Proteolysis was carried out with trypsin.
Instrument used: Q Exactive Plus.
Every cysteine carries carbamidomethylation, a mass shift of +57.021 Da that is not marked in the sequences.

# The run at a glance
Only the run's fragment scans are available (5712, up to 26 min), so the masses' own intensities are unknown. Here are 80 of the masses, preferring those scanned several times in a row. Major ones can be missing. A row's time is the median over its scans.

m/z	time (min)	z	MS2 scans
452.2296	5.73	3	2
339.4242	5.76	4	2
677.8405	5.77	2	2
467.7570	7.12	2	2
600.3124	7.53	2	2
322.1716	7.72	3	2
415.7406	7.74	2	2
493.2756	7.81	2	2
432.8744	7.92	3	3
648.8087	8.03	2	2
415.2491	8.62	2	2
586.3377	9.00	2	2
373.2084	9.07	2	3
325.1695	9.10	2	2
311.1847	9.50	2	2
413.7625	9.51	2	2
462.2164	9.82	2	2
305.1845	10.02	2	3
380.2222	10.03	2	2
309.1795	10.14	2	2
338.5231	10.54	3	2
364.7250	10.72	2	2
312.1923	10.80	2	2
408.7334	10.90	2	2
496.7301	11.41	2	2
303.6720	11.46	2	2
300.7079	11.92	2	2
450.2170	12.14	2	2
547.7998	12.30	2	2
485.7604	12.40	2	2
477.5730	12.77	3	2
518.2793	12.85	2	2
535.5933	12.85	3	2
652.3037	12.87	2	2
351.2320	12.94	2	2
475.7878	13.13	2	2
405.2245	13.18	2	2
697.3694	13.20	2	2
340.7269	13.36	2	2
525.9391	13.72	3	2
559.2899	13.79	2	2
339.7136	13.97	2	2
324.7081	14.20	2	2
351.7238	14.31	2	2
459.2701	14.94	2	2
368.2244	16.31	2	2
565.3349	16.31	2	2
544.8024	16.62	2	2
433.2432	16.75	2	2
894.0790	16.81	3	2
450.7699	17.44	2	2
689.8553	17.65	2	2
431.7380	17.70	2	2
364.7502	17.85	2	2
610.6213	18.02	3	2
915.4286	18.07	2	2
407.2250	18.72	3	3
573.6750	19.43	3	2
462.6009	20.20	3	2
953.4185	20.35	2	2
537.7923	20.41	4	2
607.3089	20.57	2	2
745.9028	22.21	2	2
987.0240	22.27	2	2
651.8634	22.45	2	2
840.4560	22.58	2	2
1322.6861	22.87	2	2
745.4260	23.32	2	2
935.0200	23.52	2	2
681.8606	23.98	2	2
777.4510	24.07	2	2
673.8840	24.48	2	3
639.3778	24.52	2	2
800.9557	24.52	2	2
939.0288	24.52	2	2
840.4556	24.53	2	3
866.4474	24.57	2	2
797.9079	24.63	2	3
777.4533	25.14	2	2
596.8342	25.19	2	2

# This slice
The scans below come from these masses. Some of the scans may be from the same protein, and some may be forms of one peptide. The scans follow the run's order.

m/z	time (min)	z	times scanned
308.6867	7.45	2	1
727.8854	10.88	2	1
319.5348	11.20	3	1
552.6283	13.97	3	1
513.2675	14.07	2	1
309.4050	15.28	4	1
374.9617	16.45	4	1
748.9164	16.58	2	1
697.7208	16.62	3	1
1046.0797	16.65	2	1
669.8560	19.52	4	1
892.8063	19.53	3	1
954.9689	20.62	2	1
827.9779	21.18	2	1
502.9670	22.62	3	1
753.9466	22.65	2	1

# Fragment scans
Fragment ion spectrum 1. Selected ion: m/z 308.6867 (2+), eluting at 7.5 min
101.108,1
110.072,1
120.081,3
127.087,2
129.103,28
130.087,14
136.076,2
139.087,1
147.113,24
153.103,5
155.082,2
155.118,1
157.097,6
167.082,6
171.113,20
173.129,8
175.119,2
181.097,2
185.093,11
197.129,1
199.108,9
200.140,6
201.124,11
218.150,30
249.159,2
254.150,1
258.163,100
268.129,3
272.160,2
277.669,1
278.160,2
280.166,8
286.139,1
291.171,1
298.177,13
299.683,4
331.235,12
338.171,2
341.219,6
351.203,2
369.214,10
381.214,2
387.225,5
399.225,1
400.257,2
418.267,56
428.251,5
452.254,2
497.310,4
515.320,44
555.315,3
Likeliest peptide: unidentified

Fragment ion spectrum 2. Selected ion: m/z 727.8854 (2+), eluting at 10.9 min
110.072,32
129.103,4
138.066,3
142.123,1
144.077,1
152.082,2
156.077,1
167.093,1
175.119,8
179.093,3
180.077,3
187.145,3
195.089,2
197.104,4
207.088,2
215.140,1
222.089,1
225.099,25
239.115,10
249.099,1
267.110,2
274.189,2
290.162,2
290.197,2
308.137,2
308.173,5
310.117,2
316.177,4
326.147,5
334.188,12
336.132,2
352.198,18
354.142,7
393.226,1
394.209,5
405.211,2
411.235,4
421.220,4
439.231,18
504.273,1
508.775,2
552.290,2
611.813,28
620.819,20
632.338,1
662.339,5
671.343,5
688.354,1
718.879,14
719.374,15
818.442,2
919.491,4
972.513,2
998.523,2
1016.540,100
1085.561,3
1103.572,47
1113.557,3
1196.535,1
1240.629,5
Likeliest peptide: ITHSPTVSQVTER (confident)
Marked peaks: 175.119 (y1) | 405.211 (y3) | 632.338 (y5) | 719.374 (y6) | 818.442 (y7) | 919.491 (y8) | 1016.540 (y9) | 508.775 (y9(2+)) | 1103.572 (y10) | 552.290 (y10(2+)) | 1240.629 (y11) | 620.819 (y11(2+)) | 671.343 (y12(2+)) | 215.140 (b2) | 352.198 (b3) | 439.231 (b4) | 998.523 (y9-H2O) | 1085.561 (y10-H2O) | 611.813 (y11-H2O(2+)) | 662.339 (y12-H2O(2+)) | 334.188 (b3-H2O) | 421.220 (b4-H2O) | 187.145 (a2) | 411.235 (a4) | 718.879 (precursor-H2O(2+)) | 197.104 (internal HS-CO) | 207.088 (internal HS-H2O) | 225.099 (internal HS) | 239.115 (internal TH) | 308.137 (internal THS-H2O) | 326.147 (internal THS) | 110.072 (imm H)

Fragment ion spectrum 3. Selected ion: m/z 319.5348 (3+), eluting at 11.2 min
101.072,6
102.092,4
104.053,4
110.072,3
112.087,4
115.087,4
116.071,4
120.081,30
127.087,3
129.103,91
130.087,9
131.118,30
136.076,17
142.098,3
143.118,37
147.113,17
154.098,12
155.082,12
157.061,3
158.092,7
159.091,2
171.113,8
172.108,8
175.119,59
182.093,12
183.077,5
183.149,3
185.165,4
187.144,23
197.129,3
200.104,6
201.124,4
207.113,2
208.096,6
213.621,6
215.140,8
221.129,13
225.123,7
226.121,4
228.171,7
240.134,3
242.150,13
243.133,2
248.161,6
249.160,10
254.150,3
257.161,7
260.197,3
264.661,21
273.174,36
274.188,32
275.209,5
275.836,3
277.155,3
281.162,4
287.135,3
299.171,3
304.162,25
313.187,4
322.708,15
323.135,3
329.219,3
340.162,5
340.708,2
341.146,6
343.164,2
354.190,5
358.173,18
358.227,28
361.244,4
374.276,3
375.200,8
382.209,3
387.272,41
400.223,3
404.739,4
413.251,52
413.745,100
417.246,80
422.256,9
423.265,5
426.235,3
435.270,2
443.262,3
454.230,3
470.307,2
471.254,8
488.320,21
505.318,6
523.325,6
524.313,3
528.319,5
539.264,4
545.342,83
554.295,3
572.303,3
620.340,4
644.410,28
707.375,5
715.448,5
Likeliest peptide: LQAVKLER (confident)
Marked peaks: 175.119 (y1) | 304.162 (y2) | 417.246 (y3) | 545.342 (y4) | 273.174 (y4(2+)) | 644.410 (y5) | 322.708 (y5(2+)) | 715.448 (y6) | 358.227 (y6(2+)) | 422.256 (y7(2+)) | 242.150 (b2) | 313.187 (b3) | 158.092 (y1-NH3) | 287.135 (y2-NH3) | 400.223 (y3-NH3) | 528.319 (y4-NH3) | 264.661 (y4-NH3(2+)) | 413.251 (y7-H2O(2+)) | 413.745 (y7-NH3(2+)) | 225.123 (b2-NH3) | 523.325 (b5-NH3) | 143.118 (internal AV-CO) | 171.113 (internal AV) | 172.108 (internal QA-CO) | 200.104 (internal QA) | 215.140 (internal LE-CO) | 228.171 (internal VK) | 243.133 (internal LE) | 299.171 (internal QAV) | 101.072 (imm Q) | 112.087 (imm R-NH3)

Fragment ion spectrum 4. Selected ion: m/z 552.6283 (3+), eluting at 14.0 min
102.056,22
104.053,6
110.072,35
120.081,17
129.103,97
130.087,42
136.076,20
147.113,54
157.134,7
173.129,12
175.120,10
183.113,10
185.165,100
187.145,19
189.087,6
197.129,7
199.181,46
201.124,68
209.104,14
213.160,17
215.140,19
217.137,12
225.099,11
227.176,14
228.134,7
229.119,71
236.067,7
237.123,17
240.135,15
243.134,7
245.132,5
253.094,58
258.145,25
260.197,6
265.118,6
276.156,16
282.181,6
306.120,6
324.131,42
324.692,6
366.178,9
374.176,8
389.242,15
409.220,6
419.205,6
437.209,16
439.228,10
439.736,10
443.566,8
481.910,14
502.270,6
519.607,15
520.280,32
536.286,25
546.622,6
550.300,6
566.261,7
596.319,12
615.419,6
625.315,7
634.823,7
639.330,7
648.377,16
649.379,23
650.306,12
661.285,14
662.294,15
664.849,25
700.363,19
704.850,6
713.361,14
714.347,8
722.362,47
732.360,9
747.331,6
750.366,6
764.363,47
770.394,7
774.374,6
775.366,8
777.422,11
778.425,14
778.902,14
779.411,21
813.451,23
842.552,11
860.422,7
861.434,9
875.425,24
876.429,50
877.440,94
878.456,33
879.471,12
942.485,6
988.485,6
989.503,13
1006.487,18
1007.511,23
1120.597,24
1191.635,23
Likeliest peptide: VIDHAIETEKMIEK (confident)
Marked peaks: 147.113 (y1) | 276.156 (y2) | 389.242 (y3) | 520.280 (y4) | 648.377 (y5) | 324.692 (y5(2+)) | 777.422 (y6) | 439.736 (y7(2+)) | 1007.511 (y8) | 1120.597 (y9) | 1191.635 (y10) | 596.319 (y10(2+)) | 664.849 (y11(2+)) | 443.566 (y11(3+)) | 722.362 (y12(2+)) | 481.910 (y12(3+)) | 778.902 (y13(2+)) | 519.607 (y13(3+)) | 213.160 (b2) | 536.286 (b5) | 129.103 (y1-H2O) | 130.087 (y1-NH3) | 258.145 (y2-H2O) | 502.270 (y4-H2O) | 989.503 (y8-H2O) | 713.361 (y12-H2O(2+)) | 770.394 (y13-NH3(2+)) | 625.315 (b11-H2O(2+)) | 185.165 (a2) | 546.622 (precursor-H2O(3+)) | 324.131 (internal DHA) | 366.178 (internal IDH) | 374.176 (internal MIE) | 102.056 (imm E) | 104.053 (imm M) | 110.072 (imm H)

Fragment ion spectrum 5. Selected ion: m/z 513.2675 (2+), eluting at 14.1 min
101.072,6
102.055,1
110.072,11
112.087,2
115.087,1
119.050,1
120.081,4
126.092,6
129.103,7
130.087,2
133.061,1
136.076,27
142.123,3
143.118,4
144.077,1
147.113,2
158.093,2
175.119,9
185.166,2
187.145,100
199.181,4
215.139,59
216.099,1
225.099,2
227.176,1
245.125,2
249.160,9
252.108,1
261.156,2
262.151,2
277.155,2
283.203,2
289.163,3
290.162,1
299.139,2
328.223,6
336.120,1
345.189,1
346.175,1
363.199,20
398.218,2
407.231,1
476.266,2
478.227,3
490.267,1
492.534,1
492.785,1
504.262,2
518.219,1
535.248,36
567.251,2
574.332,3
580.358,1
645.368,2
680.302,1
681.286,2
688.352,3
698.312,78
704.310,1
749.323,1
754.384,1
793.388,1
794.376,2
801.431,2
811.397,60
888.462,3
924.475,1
Likeliest peptide: TIYTIDGSR (doubtful); TIYITDGSR (doubtful)
These differ by one swap of neighbours.
Marked peaks (first sequence): 175.119 (y1) | 262.151 (y2) | 811.397 (y7) | 924.475 (y8) | 215.139 (b2) | 158.093 (y1-NH3) | 245.125 (y2-NH3) | 793.388 (y7-H2O) | 794.376 (y7-NH3) | 187.145 (a2) | 504.262 (precursor-H2O(2+)) | 249.160 (internal IY-CO) | 277.155 (internal IY) | 112.087 (imm R-NH3) | 136.076 (imm Y)

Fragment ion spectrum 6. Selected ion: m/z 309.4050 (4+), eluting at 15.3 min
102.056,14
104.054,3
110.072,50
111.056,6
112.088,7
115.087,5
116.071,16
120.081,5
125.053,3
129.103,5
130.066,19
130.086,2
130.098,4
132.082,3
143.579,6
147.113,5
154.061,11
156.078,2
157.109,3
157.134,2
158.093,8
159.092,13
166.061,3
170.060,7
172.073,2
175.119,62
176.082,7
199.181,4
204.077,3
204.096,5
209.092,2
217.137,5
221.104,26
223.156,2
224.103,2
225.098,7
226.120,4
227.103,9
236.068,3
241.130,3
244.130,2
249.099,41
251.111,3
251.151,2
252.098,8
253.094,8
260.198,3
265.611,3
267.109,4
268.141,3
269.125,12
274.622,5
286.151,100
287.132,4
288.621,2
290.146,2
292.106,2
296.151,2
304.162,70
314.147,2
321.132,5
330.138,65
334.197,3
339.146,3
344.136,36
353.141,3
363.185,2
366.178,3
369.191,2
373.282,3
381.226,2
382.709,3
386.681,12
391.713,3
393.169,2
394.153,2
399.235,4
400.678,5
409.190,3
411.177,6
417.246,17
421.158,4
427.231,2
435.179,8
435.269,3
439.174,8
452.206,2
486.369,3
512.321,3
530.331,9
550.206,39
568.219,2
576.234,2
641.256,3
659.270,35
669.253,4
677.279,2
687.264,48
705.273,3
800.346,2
Likeliest peptide: EHWDHLLER (confident)
Marked peaks: 175.119 (y1) | 304.162 (y2) | 417.246 (y3) | 530.331 (y4) | 334.197 (y5(2+)) | 391.713 (y6(2+)) | 369.191 (y8(3+)) | 267.109 (b2) | 568.219 (b4) | 705.273 (b5) | 353.141 (b5(2+)) | 157.109 (y1-H2O) | 158.093 (y1-NH3) | 286.151 (y2-H2O) | 287.132 (y2-NH3) | 143.579 (y2-H2O(2+)) | 399.235 (y3-H2O) | 512.321 (y4-H2O) | 382.709 (y6-H2O(2+)) | 249.099 (b2-H2O) | 125.053 (b2-H2O(2+)) | 435.179 (b3-H2O) | 550.206 (b4-H2O) | 687.264 (b5-H2O) | 344.136 (b5-H2O(2+)) | 800.346 (b6-H2O) | 400.678 (b6-H2O(2+)) | 102.056 (a1) | 677.279 (a5) | 223.156 (internal HL-CO) | 225.098 (internal DH-CO) | 251.151 (internal HL) | 253.094 (internal DH) | 366.178 (internal DHL) | 439.174 (internal HWD) | 576.234 (internal HWDH) | 110.072 (imm H) | 112.088 (imm R-NH3) | 159.092 (imm W)

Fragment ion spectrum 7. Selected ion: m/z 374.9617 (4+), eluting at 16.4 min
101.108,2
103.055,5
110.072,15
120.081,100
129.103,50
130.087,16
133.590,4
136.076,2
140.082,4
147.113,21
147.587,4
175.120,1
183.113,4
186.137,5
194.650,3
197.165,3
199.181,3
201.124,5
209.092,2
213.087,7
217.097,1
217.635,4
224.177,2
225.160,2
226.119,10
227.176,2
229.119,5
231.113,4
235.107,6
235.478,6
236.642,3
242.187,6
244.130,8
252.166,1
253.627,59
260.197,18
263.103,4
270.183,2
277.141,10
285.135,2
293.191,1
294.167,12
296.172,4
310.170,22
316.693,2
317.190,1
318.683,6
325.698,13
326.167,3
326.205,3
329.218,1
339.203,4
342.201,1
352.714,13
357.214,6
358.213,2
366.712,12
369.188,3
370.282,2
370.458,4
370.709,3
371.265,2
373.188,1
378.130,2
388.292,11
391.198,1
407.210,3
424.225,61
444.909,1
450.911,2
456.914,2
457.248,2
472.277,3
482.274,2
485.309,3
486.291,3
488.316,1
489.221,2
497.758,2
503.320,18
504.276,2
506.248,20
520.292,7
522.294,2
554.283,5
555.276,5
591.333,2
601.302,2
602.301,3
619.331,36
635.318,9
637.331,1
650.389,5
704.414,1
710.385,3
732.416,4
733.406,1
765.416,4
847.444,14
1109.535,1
Likeliest peptide: HRPDLIDFDKLK (confident)
Marked peaks: 147.113 (y1) | 260.197 (y2) | 388.292 (y3) | 194.650 (y3(2+)) | 503.320 (y4) | 252.166 (y4(2+)) | 650.389 (y5) | 325.698 (y5(2+)) | 765.416 (y6) | 294.167 (b2) | 147.587 (b2(2+)) | 506.248 (b4) | 253.627 (b4(2+)) | 619.331 (b5) | 310.170 (b5(2+)) | 732.416 (b6) | 366.712 (b6(2+)) | 847.444 (b7) | 424.225 (b7(2+)) | 497.758 (b8(2+)) | 1109.535 (b9) | 555.276 (b9(2+)) | 450.911 (b11(3+)) | 129.103 (y1-H2O) | 130.087 (y1-NH3) | 242.187 (y2-H2O) | 370.282 (y3-H2O) | 371.265 (y3-NH3) | 186.137 (y3-NH3(2+)) | 485.309 (y4-H2O) | 486.291 (y4-NH3) | 316.693 (y5-H2O(2+)) | 277.141 (b2-NH3) | 489.221 (b4-NH3) | 602.301 (b5-NH3) | 591.333 (a5) | 370.458 (precursor-H2O(4+)) | 370.709 (precursor-NH3(4+)) | 199.181 (internal LI-CO) | 201.124 (internal DL-CO) | 213.087 (internal PD) | 227.176 (internal LI) | 229.119 (internal DL) | 235.107 (internal DF-CO) | 244.130 (internal DK) | 263.103 (internal DF) | 342.201 (internal DLI) | 357.214 (internal DKL) | 369.188 (internal RPD) | 378.130 (internal DFD) | 391.198 (internal FDK) | 482.274 (internal RPDL) | 554.283 (internal PDLID) | 101.108 (imm K) | 110.072 (imm H) | 120.081 (imm F)

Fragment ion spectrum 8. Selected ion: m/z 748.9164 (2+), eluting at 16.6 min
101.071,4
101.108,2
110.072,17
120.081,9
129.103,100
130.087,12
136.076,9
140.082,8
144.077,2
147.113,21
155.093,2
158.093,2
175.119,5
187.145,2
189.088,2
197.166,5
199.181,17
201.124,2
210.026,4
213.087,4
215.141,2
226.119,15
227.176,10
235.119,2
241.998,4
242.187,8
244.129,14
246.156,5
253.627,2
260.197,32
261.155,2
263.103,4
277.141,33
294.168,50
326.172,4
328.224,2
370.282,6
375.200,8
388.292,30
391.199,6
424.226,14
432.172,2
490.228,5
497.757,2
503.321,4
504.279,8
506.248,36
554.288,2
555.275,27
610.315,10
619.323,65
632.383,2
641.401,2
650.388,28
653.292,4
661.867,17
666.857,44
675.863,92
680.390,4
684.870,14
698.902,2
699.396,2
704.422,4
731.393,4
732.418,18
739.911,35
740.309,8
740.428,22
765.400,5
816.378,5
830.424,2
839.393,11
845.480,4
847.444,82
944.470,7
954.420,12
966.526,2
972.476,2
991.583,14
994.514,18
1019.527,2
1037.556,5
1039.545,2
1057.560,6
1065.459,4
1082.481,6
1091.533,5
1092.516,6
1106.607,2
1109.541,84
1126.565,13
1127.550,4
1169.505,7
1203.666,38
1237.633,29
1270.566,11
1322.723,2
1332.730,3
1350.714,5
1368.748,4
The same neutral mass as scan 7, at another charge and at about the same time. Recurring here: scan 7's b8(2+), b9, b9(2+), y1, y2, y3, y4 and y5.
Likeliest peptide: HRPDLIDFDKLK (confident)
Marked peaks: 147.113 (y1) | 260.197 (y2) | 388.292 (y3) | 503.321 (y4) | 650.388 (y5) | 991.583 (y8) | 1106.607 (y9) | 1203.666 (y10) | 680.390 (y11(2+)) | 294.168 (b2) | 506.248 (b4) | 732.418 (b6) | 847.444 (b7) | 424.226 (b7(2+)) | 994.514 (b8) | 497.757 (b8(2+)) | 1109.541 (b9) | 555.275 (b9(2+)) | 1237.633 (b10) | 1350.714 (b11) | 675.863 (b11(2+)) | 129.103 (y1-H2O) | 130.087 (y1-NH3) | 242.187 (y2-H2O) | 370.282 (y3-H2O) | 632.383 (y5-H2O) | 277.141 (b2-NH3) | 830.424 (b7-NH3) | 1091.533 (b9-H2O) | 1092.516 (b9-NH3) | 610.315 (b10-H2O(2+)) | 666.857 (b11-H2O(2+)) | 704.422 (a6) | 1322.723 (a11) | 739.911 (precursor-H2O(2+)) | 213.087 (internal PD) | 244.129 (internal DK) | 263.103 (internal DF) | 326.172 (internal PDL) | 391.199 (internal FDK) | 504.279 (internal FDKL) | 101.108 (imm K) | 110.072 (imm H) | 120.081 (imm F)
Further peaks fit a co-eluting peptide: LLTSQDVSYDEAR [z=2] - 175.119 (y1) | 227.176 (b2) | 246.156 (y2) | 328.224 (b3) | 375.200 (y3) | 490.228 (y4) | 653.292 (y5) | 839.393 (y7) | 954.420 (y8) | 1082.481 (y9) | 1169.505 (y10)

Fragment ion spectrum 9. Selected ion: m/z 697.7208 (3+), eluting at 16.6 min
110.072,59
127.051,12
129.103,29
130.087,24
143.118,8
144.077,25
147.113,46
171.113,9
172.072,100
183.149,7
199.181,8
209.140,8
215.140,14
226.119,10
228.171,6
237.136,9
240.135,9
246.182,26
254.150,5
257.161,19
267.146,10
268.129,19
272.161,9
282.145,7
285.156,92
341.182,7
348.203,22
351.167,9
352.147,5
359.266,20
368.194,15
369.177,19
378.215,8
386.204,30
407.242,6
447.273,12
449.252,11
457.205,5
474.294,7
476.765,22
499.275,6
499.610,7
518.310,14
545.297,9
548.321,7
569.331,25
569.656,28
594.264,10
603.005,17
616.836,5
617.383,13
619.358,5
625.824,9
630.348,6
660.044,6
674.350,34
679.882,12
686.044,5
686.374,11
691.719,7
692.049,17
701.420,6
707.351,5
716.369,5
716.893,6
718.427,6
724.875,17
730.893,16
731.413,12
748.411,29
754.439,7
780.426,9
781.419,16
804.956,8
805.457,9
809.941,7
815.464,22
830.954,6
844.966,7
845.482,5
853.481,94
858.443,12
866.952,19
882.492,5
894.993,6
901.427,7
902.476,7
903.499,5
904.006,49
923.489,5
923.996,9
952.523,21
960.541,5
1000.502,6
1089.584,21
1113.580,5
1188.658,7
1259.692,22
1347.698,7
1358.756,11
Likeliest peptide: NGLTPLHVAVHHNNLDIVK (confident)
Marked peaks: 147.113 (y1) | 246.182 (y2) | 359.266 (y3) | 474.294 (y4) | 701.420 (y6) | 815.464 (y7) | 952.523 (y8) | 476.765 (y8(2+)) | 1089.584 (y9) | 545.297 (y9(2+)) | 1188.658 (y10) | 1259.692 (y11) | 630.348 (y11(2+)) | 1358.756 (y12) | 679.882 (y12(2+)) | 748.411 (y13(2+)) | 804.956 (y14(2+)) | 853.481 (y15(2+)) | 904.006 (y16(2+)) | 603.005 (y16(3+)) | 960.541 (y17(2+)) | 172.072 (b2) | 285.156 (b3) | 386.204 (b4) | 903.499 (b9) | 866.952 (b16(2+)) | 923.489 (b17(2+)) | 129.103 (y1-H2O) | 130.087 (y1-NH3) | 228.171 (y2-H2O) | 844.966 (y15-NH3(2+)) | 894.993 (y16-H2O(2+)) | 267.146 (b3-H2O) | 268.129 (b3-NH3) | 368.194 (b4-H2O) | 369.177 (b4-NH3) | 716.369 (b7-NH3) | 858.443 (b16-NH3(2+)) | 144.077 (a2) | 257.161 (a3) | 691.719 (precursor-H2O(3+)) | 692.049 (precursor-NH3(3+)) | 143.118 (internal GL-CO) | 171.113 (internal GL) | 209.140 (internal HV-CO) | 215.140 (internal LT) | 237.136 (internal HV) | 254.150 (internal GLT-H2O) | 272.161 (internal GLT) | 348.203 (internal PLH) | 407.242 (internal HVAV) | 447.273 (internal PLHV) | 449.252 (internal TPLH) | 457.205 (internal NNLD) | 518.310 (internal PLHVA) | 110.072 (imm H) | 805.457 (y14(2+) 13C) | 923.996 (b17(2+) 13C)

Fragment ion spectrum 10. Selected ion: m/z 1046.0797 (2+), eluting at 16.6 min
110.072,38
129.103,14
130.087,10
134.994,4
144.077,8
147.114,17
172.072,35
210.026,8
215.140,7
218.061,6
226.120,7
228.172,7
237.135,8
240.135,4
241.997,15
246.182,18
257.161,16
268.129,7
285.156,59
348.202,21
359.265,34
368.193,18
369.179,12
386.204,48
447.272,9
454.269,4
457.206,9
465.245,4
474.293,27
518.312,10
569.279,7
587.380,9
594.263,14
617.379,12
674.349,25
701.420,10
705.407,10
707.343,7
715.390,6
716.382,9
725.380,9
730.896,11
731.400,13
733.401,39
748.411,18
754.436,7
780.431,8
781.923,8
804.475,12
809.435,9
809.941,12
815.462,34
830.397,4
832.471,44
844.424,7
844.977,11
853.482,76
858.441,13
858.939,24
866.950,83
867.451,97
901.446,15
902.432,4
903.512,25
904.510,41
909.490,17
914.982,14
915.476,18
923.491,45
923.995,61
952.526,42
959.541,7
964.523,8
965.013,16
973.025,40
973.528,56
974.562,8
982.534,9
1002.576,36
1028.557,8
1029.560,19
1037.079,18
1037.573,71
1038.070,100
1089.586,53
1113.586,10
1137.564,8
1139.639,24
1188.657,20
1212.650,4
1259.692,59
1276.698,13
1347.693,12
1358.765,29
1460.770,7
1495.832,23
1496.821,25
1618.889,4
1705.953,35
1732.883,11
Same neutral mass as scan 9, at another charge and at about the same time. Recurring here: scan 9's y7, y8, y9, y10, y11, y12, y13(2+) and y15(2+).
Likeliest peptide: NGLTPLHVAVHHNNLDIVK (confident)
Marked peaks: 147.114 (y1) | 246.182 (y2) | 359.265 (y3) | 474.293 (y4) | 587.380 (y5) | 701.420 (y6) | 815.462 (y7) | 952.526 (y8) | 1089.586 (y9) | 1188.657 (y10) | 1259.692 (y11) | 1358.765 (y12) | 1495.832 (y13) | 748.411 (y13(2+)) | 1705.953 (y15) | 853.482 (y15(2+)) | 172.072 (b2) | 285.156 (b3) | 386.204 (b4) | 733.401 (b7) | 832.471 (b8) | 903.512 (b9) | 1002.576 (b10) | 1139.639 (b11) | 1276.698 (b12) | 809.435 (b15(2+)) | 1732.883 (b16) | 866.950 (b16(2+)) | 923.491 (b17(2+)) | 973.025 (b18(2+)) | 129.103 (y1-H2O) | 130.087 (y1-NH3) | 228.172 (y2-H2O) | 844.977 (y15-NH3(2+)) | 268.129 (b3-NH3) | 368.193 (b4-H2O) | 369.179 (b4-NH3) | 465.245 (b5-H2O) | 715.390 (b7-H2O) | 716.382 (b7-NH3) | 858.441 (b16-NH3(2+)) | 914.982 (b17-NH3(2+)) | 964.523 (b18-NH3(2+)) | 144.077 (a2) | 257.161 (a3) | 705.407 (a7) | 804.475 (a8) | 1037.079 (precursor-H2O(2+)) | 1037.573 (precursor-NH3(2+)) | 215.140 (internal LT) | 237.135 (internal HV) | 348.202 (internal PLH) | 447.272 (internal PLHV) | 457.206 (internal NNLD) | 518.312 (internal PLHVA) | 617.379 (internal PLHVAV) | 110.072 (imm H) | 809.941 (b15(2+) 13C) | 858.939 (b16-NH3(2+) 13C) | 867.451 (b16(2+) 13C) | 915.476 (b17-NH3(2+) 13C) | 923.995 (b17(2+) 13C) | 973.528 (b18(2+) 13C) | 1038.070 (precursor-NH3(2+) 13C)

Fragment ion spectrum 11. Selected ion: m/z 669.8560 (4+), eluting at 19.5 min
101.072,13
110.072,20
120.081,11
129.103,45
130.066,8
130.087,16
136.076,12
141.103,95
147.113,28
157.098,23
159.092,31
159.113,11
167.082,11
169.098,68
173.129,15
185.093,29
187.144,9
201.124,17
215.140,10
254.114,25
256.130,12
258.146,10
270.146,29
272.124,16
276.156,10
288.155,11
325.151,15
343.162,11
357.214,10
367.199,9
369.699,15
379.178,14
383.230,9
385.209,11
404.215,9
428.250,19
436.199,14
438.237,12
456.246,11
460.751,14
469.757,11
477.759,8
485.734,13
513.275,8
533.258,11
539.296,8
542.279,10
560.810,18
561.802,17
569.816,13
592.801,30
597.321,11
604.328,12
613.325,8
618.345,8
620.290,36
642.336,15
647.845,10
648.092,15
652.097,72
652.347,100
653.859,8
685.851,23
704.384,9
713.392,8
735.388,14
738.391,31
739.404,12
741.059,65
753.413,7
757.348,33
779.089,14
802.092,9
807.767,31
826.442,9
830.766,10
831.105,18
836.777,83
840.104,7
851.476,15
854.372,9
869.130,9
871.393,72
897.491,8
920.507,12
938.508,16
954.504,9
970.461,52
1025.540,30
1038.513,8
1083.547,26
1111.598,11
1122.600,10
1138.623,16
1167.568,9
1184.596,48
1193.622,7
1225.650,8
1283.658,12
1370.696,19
Likeliest peptide: APSSLPLRGDAQISVTLVNHSEQEK (confident)
Marked peaks: 147.113 (y1) | 276.156 (y2) | 404.215 (y3) | 533.258 (y4) | 620.290 (y5) | 757.348 (y6) | 379.178 (y6(2+)) | 871.393 (y7) | 436.199 (y7(2+)) | 970.461 (y8) | 485.734 (y8(2+)) | 1083.547 (y9) | 542.279 (y9(2+)) | 1184.596 (y10) | 592.801 (y10(2+)) | 1283.658 (y11) | 642.336 (y11(2+)) | 1370.696 (y12) | 685.851 (y12(2+)) | 741.059 (y20(3+)) | 807.767 (y22(3+)) | 836.777 (y23(3+)) | 869.130 (y24(3+)) | 652.097 (y24(4+)) | 169.098 (b2) | 256.130 (b3) | 343.162 (b4) | 456.246 (b5) | 1193.622 (b12) | 597.321 (b12(2+)) | 653.859 (b13(2+)) | 129.103 (y1-H2O) | 130.087 (y1-NH3) | 258.146 (y2-H2O) | 854.372 (y7-NH3) | 1167.568 (y10-NH3) | 325.151 (b4-H2O) | 438.237 (b5-H2O) | 738.391 (b15-NH3(2+)) | 141.103 (a2) | 428.250 (a5) | 157.098 (internal PS-CO) | 167.082 (internal PS-H2O) | 173.129 (internal SL-CO) | 185.093 (internal PS) | 187.144 (internal TL-CO) | 201.124 (internal SL) | 215.140 (internal TL) | 254.114 (internal PSS-H2O) | 270.146 (internal SSL-H2O) | 272.124 (internal PSS) | 288.155 (internal SSL) | 385.209 (internal PSSL) | 539.296 (internal PLRGD) | 101.072 (imm Q) | 110.072 (imm H) | 652.347 (y24(4+) 13C)

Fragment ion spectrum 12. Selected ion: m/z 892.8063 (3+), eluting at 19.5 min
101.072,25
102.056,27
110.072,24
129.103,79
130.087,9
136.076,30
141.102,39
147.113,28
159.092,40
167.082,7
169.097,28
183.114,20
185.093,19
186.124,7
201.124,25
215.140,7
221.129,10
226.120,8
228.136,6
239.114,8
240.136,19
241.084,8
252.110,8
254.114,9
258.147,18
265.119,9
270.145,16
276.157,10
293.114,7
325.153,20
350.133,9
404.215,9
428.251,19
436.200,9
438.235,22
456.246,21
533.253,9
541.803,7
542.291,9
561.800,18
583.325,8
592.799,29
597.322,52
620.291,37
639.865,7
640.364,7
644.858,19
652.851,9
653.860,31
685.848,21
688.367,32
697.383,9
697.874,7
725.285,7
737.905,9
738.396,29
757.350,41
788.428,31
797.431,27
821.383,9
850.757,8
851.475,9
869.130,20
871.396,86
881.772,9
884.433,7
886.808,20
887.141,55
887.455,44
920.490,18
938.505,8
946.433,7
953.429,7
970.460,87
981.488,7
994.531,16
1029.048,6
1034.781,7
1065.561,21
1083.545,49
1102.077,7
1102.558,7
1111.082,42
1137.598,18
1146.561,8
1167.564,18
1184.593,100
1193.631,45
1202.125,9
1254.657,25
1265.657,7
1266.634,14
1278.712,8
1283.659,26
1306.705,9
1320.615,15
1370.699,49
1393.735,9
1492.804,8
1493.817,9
The same neutral mass as scan 11, in a different charge state and at about the same time. The peaks in common include that scan's y8, y9, y10, y10(2+), y11, y12, y12(2+) and y24(3+).
Likeliest peptide: APSSLPLRGDAQISVTLVNHSEQEK (confident)
Marked peaks: 147.113 (y1) | 276.157 (y2) | 404.215 (y3) | 533.253 (y4) | 620.291 (y5) | 757.350 (y6) | 871.396 (y7) | 436.200 (y7(2+)) | 970.460 (y8) | 1083.545 (y9) | 1184.593 (y10) | 592.799 (y10(2+)) | 1283.659 (y11) | 1370.699 (y12) | 685.848 (y12(2+)) | 1111.082 (y20(2+)) | 1254.657 (y23(2+)) | 869.130 (y24(3+)) | 169.097 (b2) | 456.246 (b5) | 994.531 (b10) | 1065.561 (b11) | 1193.631 (b12) | 597.322 (b12(2+)) | 1306.705 (b13) | 653.860 (b13(2+)) | 1393.735 (b14) | 697.383 (b14(2+)) | 1492.804 (b15) | 797.431 (b16(2+)) | 1029.048 (b20(2+)) | 1265.657 (b24(2+)) | 129.103 (y1-H2O) | 130.087 (y1-NH3) | 258.147 (y2-H2O) | 953.429 (y8-NH3) | 1167.564 (y10-NH3) | 1266.634 (y11-NH3) | 1102.077 (y20-H2O(2+)) | 1102.558 (y20-NH3(2+)) | 1202.125 (y22-H2O(2+)) | 325.153 (b4-H2O) | 438.235 (b5-H2O) | 644.858 (b13-H2O(2+)) | 688.367 (b14-H2O(2+)) | 737.905 (b15-H2O(2+)) | 738.396 (b15-NH3(2+)) | 788.428 (b16-H2O(2+)) | 141.102 (a2) | 228.136 (a3) | 428.251 (a5) | 1278.712 (a13) | 886.808 (precursor-H2O(3+)) | 887.141 (precursor-NH3(3+)) | 167.082 (internal PS-H2O) | 183.114 (internal SL-H2O) | 185.093 (internal PS) | 201.124 (internal SL) | 215.140 (internal TL) | 252.110 (internal NH) | 101.072 (imm Q) | 102.056 (imm E) | 110.072 (imm H) | 1493.817 (b15 13C)

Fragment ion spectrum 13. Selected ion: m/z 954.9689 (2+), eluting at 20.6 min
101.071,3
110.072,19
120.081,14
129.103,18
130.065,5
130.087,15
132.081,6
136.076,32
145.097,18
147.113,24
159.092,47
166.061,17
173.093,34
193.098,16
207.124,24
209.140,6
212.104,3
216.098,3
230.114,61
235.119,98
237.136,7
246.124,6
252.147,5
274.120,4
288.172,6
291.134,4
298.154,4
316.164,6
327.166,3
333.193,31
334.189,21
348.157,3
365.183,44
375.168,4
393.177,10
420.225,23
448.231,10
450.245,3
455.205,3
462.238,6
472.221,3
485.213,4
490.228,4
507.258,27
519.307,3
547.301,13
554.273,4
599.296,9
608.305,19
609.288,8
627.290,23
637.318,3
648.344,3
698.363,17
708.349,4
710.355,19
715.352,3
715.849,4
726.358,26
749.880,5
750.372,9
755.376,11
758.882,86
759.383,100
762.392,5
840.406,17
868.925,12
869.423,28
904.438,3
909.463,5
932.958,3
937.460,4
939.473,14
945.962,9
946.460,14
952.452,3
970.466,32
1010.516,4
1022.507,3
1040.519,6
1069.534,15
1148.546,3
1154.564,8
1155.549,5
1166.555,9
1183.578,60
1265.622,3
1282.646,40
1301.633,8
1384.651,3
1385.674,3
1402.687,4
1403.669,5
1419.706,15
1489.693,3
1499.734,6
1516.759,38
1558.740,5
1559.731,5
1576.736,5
Likeliest peptide: TAGYPHVNVTNFTSSWK (confident)
Marked peaks: 147.113 (y1) | 333.193 (y2) | 420.225 (y3) | 507.258 (y4) | 608.305 (y5) | 755.376 (y6) | 869.423 (y7) | 970.466 (y8) | 1069.534 (y9) | 1183.578 (y10) | 1282.646 (y11) | 1419.706 (y12) | 710.355 (y12(2+)) | 1516.759 (y13) | 758.882 (y13(2+)) | 868.925 (y15(2+)) | 904.438 (y16(2+)) | 173.093 (b2) | 230.114 (b3) | 393.177 (b4) | 490.228 (b5) | 627.290 (b6) | 726.358 (b7) | 840.406 (b8) | 939.473 (b9) | 1040.519 (b10) | 1154.564 (b11) | 1301.633 (b12) | 1402.687 (b13) | 1576.736 (b15) | 129.103 (y1-H2O) | 130.087 (y1-NH3) | 316.164 (y2-NH3) | 952.452 (y8-H2O) | 1166.555 (y10-NH3) | 1265.622 (y11-NH3) | 1499.734 (y13-NH3) | 749.880 (y13-H2O(2+)) | 750.372 (y13-NH3(2+)) | 212.104 (b3-H2O) | 375.168 (b4-H2O) | 472.221 (b5-H2O) | 708.349 (b7-H2O) | 1022.507 (b10-H2O) | 1558.740 (b15-H2O) | 145.097 (a2) | 365.183 (a4) | 462.238 (a5) | 599.296 (a6) | 698.363 (a7) | 945.962 (precursor-H2O(2+)) | 946.460 (precursor-NH3(2+)) | 207.124 (internal PH-CO) | 209.140 (internal HV-CO) | 216.098 (internal TN) | 235.119 (internal PH) | 237.136 (internal HV) | 246.124 (internal SW-CO) | 274.120 (internal SW) | 334.189 (internal PHV) | 448.231 (internal PHVN) | 450.245 (internal HVNV) | 455.205 (internal GYPH) | 547.301 (internal PHVNV) | 648.344 (internal PHVNVT) | 110.072 (imm H) | 120.081 (imm F) | 136.076 (imm Y) | 159.092 (imm W) | 759.383 (y13(2+) 13C) | 1559.731 (b15-H2O 13C)

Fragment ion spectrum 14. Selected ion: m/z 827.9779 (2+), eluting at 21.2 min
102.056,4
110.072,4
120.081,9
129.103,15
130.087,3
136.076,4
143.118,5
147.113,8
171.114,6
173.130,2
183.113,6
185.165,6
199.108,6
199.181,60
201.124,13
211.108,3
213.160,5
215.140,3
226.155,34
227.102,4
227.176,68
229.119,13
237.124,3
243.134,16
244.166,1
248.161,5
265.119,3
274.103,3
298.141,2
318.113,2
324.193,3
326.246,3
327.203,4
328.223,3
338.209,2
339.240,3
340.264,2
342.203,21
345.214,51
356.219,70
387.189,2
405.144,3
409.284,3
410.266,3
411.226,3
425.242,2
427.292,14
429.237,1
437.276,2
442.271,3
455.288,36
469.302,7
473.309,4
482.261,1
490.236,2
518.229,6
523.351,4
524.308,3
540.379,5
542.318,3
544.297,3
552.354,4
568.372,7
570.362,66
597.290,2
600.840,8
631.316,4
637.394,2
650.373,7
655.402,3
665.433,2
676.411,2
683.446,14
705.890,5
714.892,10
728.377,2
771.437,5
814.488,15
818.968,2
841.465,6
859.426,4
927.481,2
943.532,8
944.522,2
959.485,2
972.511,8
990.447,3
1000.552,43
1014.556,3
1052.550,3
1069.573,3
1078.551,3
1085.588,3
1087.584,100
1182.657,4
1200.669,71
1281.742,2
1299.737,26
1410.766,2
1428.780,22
Likeliest peptide: LLEVLSGEMLPKPTK (confident)
Marked peaks: 147.113 (y1) | 248.161 (y2) | 345.214 (y3) | 473.309 (y4) | 570.362 (y5) | 683.446 (y6) | 814.488 (y7) | 943.532 (y8) | 1000.552 (y9) | 1087.584 (y10) | 544.297 (y10(2+)) | 1200.669 (y11) | 600.840 (y11(2+)) | 1299.737 (y12) | 650.373 (y12(2+)) | 1428.780 (y13) | 714.892 (y13(2+)) | 771.437 (y14(2+)) | 227.176 (b2) | 356.219 (b3) | 455.288 (b4) | 568.372 (b5) | 655.402 (b6) | 841.465 (b8) | 972.511 (b9) | 1085.588 (b10) | 1182.657 (b11) | 129.103 (y1-H2O) | 130.087 (y1-NH3) | 327.203 (y3-H2O) | 552.354 (y5-H2O) | 665.433 (y6-H2O) | 1069.573 (y10-H2O) | 1410.766 (y13-H2O) | 705.890 (y13-H2O(2+)) | 338.209 (b3-H2O) | 437.276 (b4-H2O) | 637.394 (b6-H2O) | 199.181 (a2) | 328.223 (a3) | 427.292 (a4) | 540.379 (a5) | 818.968 (precursor-H2O(2+)) | 171.114 (internal PT-CO) | 173.130 (internal LS-CO) | 183.113 (internal LS-H2O) | 185.165 (internal VL-CO) | 199.108 (internal PT) | 201.124 (internal LS) | 211.108 (internal EV-H2O) | 213.160 (internal VL) | 215.140 (internal LE-CO) | 226.155 (internal PK) | 229.119 (internal EV) | 243.134 (internal LE) | 274.103 (internal SGE) | 318.113 (internal GEM) | 324.193 (internal LEV-H2O) | 339.240 (internal LPK) | 342.203 (internal LEV) | 387.189 (internal LSGE) | 405.144 (internal SGEM) | 429.237 (internal EVLS) | 102.056 (imm E)

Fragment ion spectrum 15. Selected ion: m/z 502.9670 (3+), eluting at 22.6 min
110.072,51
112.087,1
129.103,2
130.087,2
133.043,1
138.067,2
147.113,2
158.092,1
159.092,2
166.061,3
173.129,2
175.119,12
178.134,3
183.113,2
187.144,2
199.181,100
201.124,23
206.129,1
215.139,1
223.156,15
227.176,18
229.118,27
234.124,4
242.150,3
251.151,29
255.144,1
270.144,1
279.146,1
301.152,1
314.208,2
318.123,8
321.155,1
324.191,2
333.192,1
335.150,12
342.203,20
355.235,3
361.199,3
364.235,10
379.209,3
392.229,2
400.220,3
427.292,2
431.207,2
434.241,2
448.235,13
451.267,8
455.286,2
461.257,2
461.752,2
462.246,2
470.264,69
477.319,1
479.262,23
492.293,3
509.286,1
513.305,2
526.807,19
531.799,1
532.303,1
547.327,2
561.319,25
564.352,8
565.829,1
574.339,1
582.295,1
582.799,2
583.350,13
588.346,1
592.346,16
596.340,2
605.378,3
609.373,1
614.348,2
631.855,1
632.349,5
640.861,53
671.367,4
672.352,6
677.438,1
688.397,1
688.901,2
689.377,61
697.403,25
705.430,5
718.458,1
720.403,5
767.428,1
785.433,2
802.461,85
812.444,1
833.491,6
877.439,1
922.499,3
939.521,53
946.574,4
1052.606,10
Likeliest peptide: LLDLLHLQLICR (confident)
Marked peaks: 175.119 (y1) | 335.150 (y2) | 448.235 (y3) | 561.319 (y4) | 689.377 (y5) | 802.461 (y6) | 939.521 (y7) | 470.264 (y7(2+)) | 1052.606 (y8) | 526.807 (y8(2+)) | 583.350 (y9(2+)) | 640.861 (y10(2+)) | 697.403 (y11(2+)) | 227.176 (b2) | 342.203 (b3) | 455.286 (b4) | 705.430 (b6) | 946.574 (b8) | 158.092 (y1-NH3) | 318.123 (y2-NH3) | 431.207 (y3-NH3) | 672.352 (y5-NH3) | 785.433 (y6-NH3) | 922.499 (y7-NH3) | 461.752 (y7-NH3(2+)) | 631.855 (y10-H2O(2+)) | 632.349 (y10-NH3(2+)) | 688.397 (y11-H2O(2+)) | 324.191 (b3-H2O) | 199.181 (a2) | 314.208 (a3) | 427.292 (a4) | 677.438 (a6) | 201.124 (internal LD-CO) | 223.156 (internal LH-CO) | 229.118 (internal LD) | 242.150 (internal LQ) | 251.151 (internal LH) | 355.235 (internal LQL) | 364.235 (internal LLH) | 379.209 (internal HLQ) | 477.319 (internal LLHL) | 479.262 (internal DLLH) | 492.293 (internal LHLQ) | 110.072 (imm H) | 112.087 (imm R-NH3) | 133.043 (imm C(cam)) | 688.901 (y11-H2O(2+) 13C)

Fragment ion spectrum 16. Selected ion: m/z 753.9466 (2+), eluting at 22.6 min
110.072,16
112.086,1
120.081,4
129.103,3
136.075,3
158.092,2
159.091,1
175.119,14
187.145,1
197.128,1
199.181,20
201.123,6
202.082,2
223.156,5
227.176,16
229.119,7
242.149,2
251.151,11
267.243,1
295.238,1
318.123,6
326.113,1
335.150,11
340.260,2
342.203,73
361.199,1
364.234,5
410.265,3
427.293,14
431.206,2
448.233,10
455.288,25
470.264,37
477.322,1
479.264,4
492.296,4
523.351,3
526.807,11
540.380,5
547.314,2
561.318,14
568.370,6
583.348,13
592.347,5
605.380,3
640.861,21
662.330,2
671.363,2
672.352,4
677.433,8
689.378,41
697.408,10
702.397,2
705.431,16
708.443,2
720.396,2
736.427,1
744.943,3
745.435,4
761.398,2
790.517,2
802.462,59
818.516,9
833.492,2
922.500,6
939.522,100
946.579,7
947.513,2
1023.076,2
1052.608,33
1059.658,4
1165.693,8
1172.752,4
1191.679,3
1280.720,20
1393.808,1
The same neutral mass as scan 15, at another charge and at about the same time. Shared peaks include that scan's y6, y7, y7(2+), y8, y8(2+), y9(2+), y10(2+) and y11(2+).
Likeliest peptide: LLDLLHLQLICR (confident)
Marked peaks: 175.119 (y1) | 335.150 (y2) | 448.233 (y3) | 561.318 (y4) | 689.378 (y5) | 802.462 (y6) | 939.522 (y7) | 470.264 (y7(2+)) | 1052.608 (y8) | 526.807 (y8(2+)) | 1165.693 (y9) | 583.348 (y9(2+)) | 1280.720 (y10) | 640.861 (y10(2+)) | 1393.808 (y11) | 697.408 (y11(2+)) | 227.176 (b2) | 342.203 (b3) | 455.288 (b4) | 568.370 (b5) | 705.431 (b6) | 818.516 (b7) | 946.579 (b8) | 1059.658 (b9) | 1172.752 (b10) | 158.092 (y1-NH3) | 318.123 (y2-NH3) | 431.206 (y3-NH3) | 672.352 (y5-NH3) | 922.500 (y7-NH3) | 199.181 (a2) | 427.293 (a4) | 540.380 (a5) | 677.433 (a6) | 790.517 (a7) | 744.943 (precursor-H2O(2+)) | 745.435 (precursor-NH3(2+)) | 201.123 (internal LD-CO) | 223.156 (internal LH-CO) | 229.119 (internal LD) | 242.149 (internal LQ) | 251.151 (internal LH) | 364.234 (internal LLH) | 477.322 (internal LLHL) | 479.264 (internal DLLH) | 492.296 (internal LHLQ) | 110.072 (imm H) | 112.086 (imm R-NH3)

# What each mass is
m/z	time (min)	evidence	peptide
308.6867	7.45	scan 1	not assigned
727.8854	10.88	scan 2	ITHSPTVSQVTER
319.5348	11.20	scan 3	LQAVKLER
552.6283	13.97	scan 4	VIDHAIETEKMIEK
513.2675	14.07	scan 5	TIYTIDGSR (only a guess)
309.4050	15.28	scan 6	EHWDHLLER
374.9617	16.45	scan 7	HRPDLIDFDKLK
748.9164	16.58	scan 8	HRPDLIDFDKLK
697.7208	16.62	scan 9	NGLTPLHVAVHHNNLDIVK
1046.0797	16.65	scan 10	NGLTPLHVAVHHNNLDIVK
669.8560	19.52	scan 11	APSSLPLRGDAQISVTLVNHSEQEK
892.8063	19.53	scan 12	APSSLPLRGDAQISVTLVNHSEQEK
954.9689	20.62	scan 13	TAGYPHVNVTNFTSSWK
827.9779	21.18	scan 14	LLEVLSGEMLPKPTK
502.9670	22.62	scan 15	LLDLLHLQLICR
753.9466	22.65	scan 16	LLDLLHLQLICR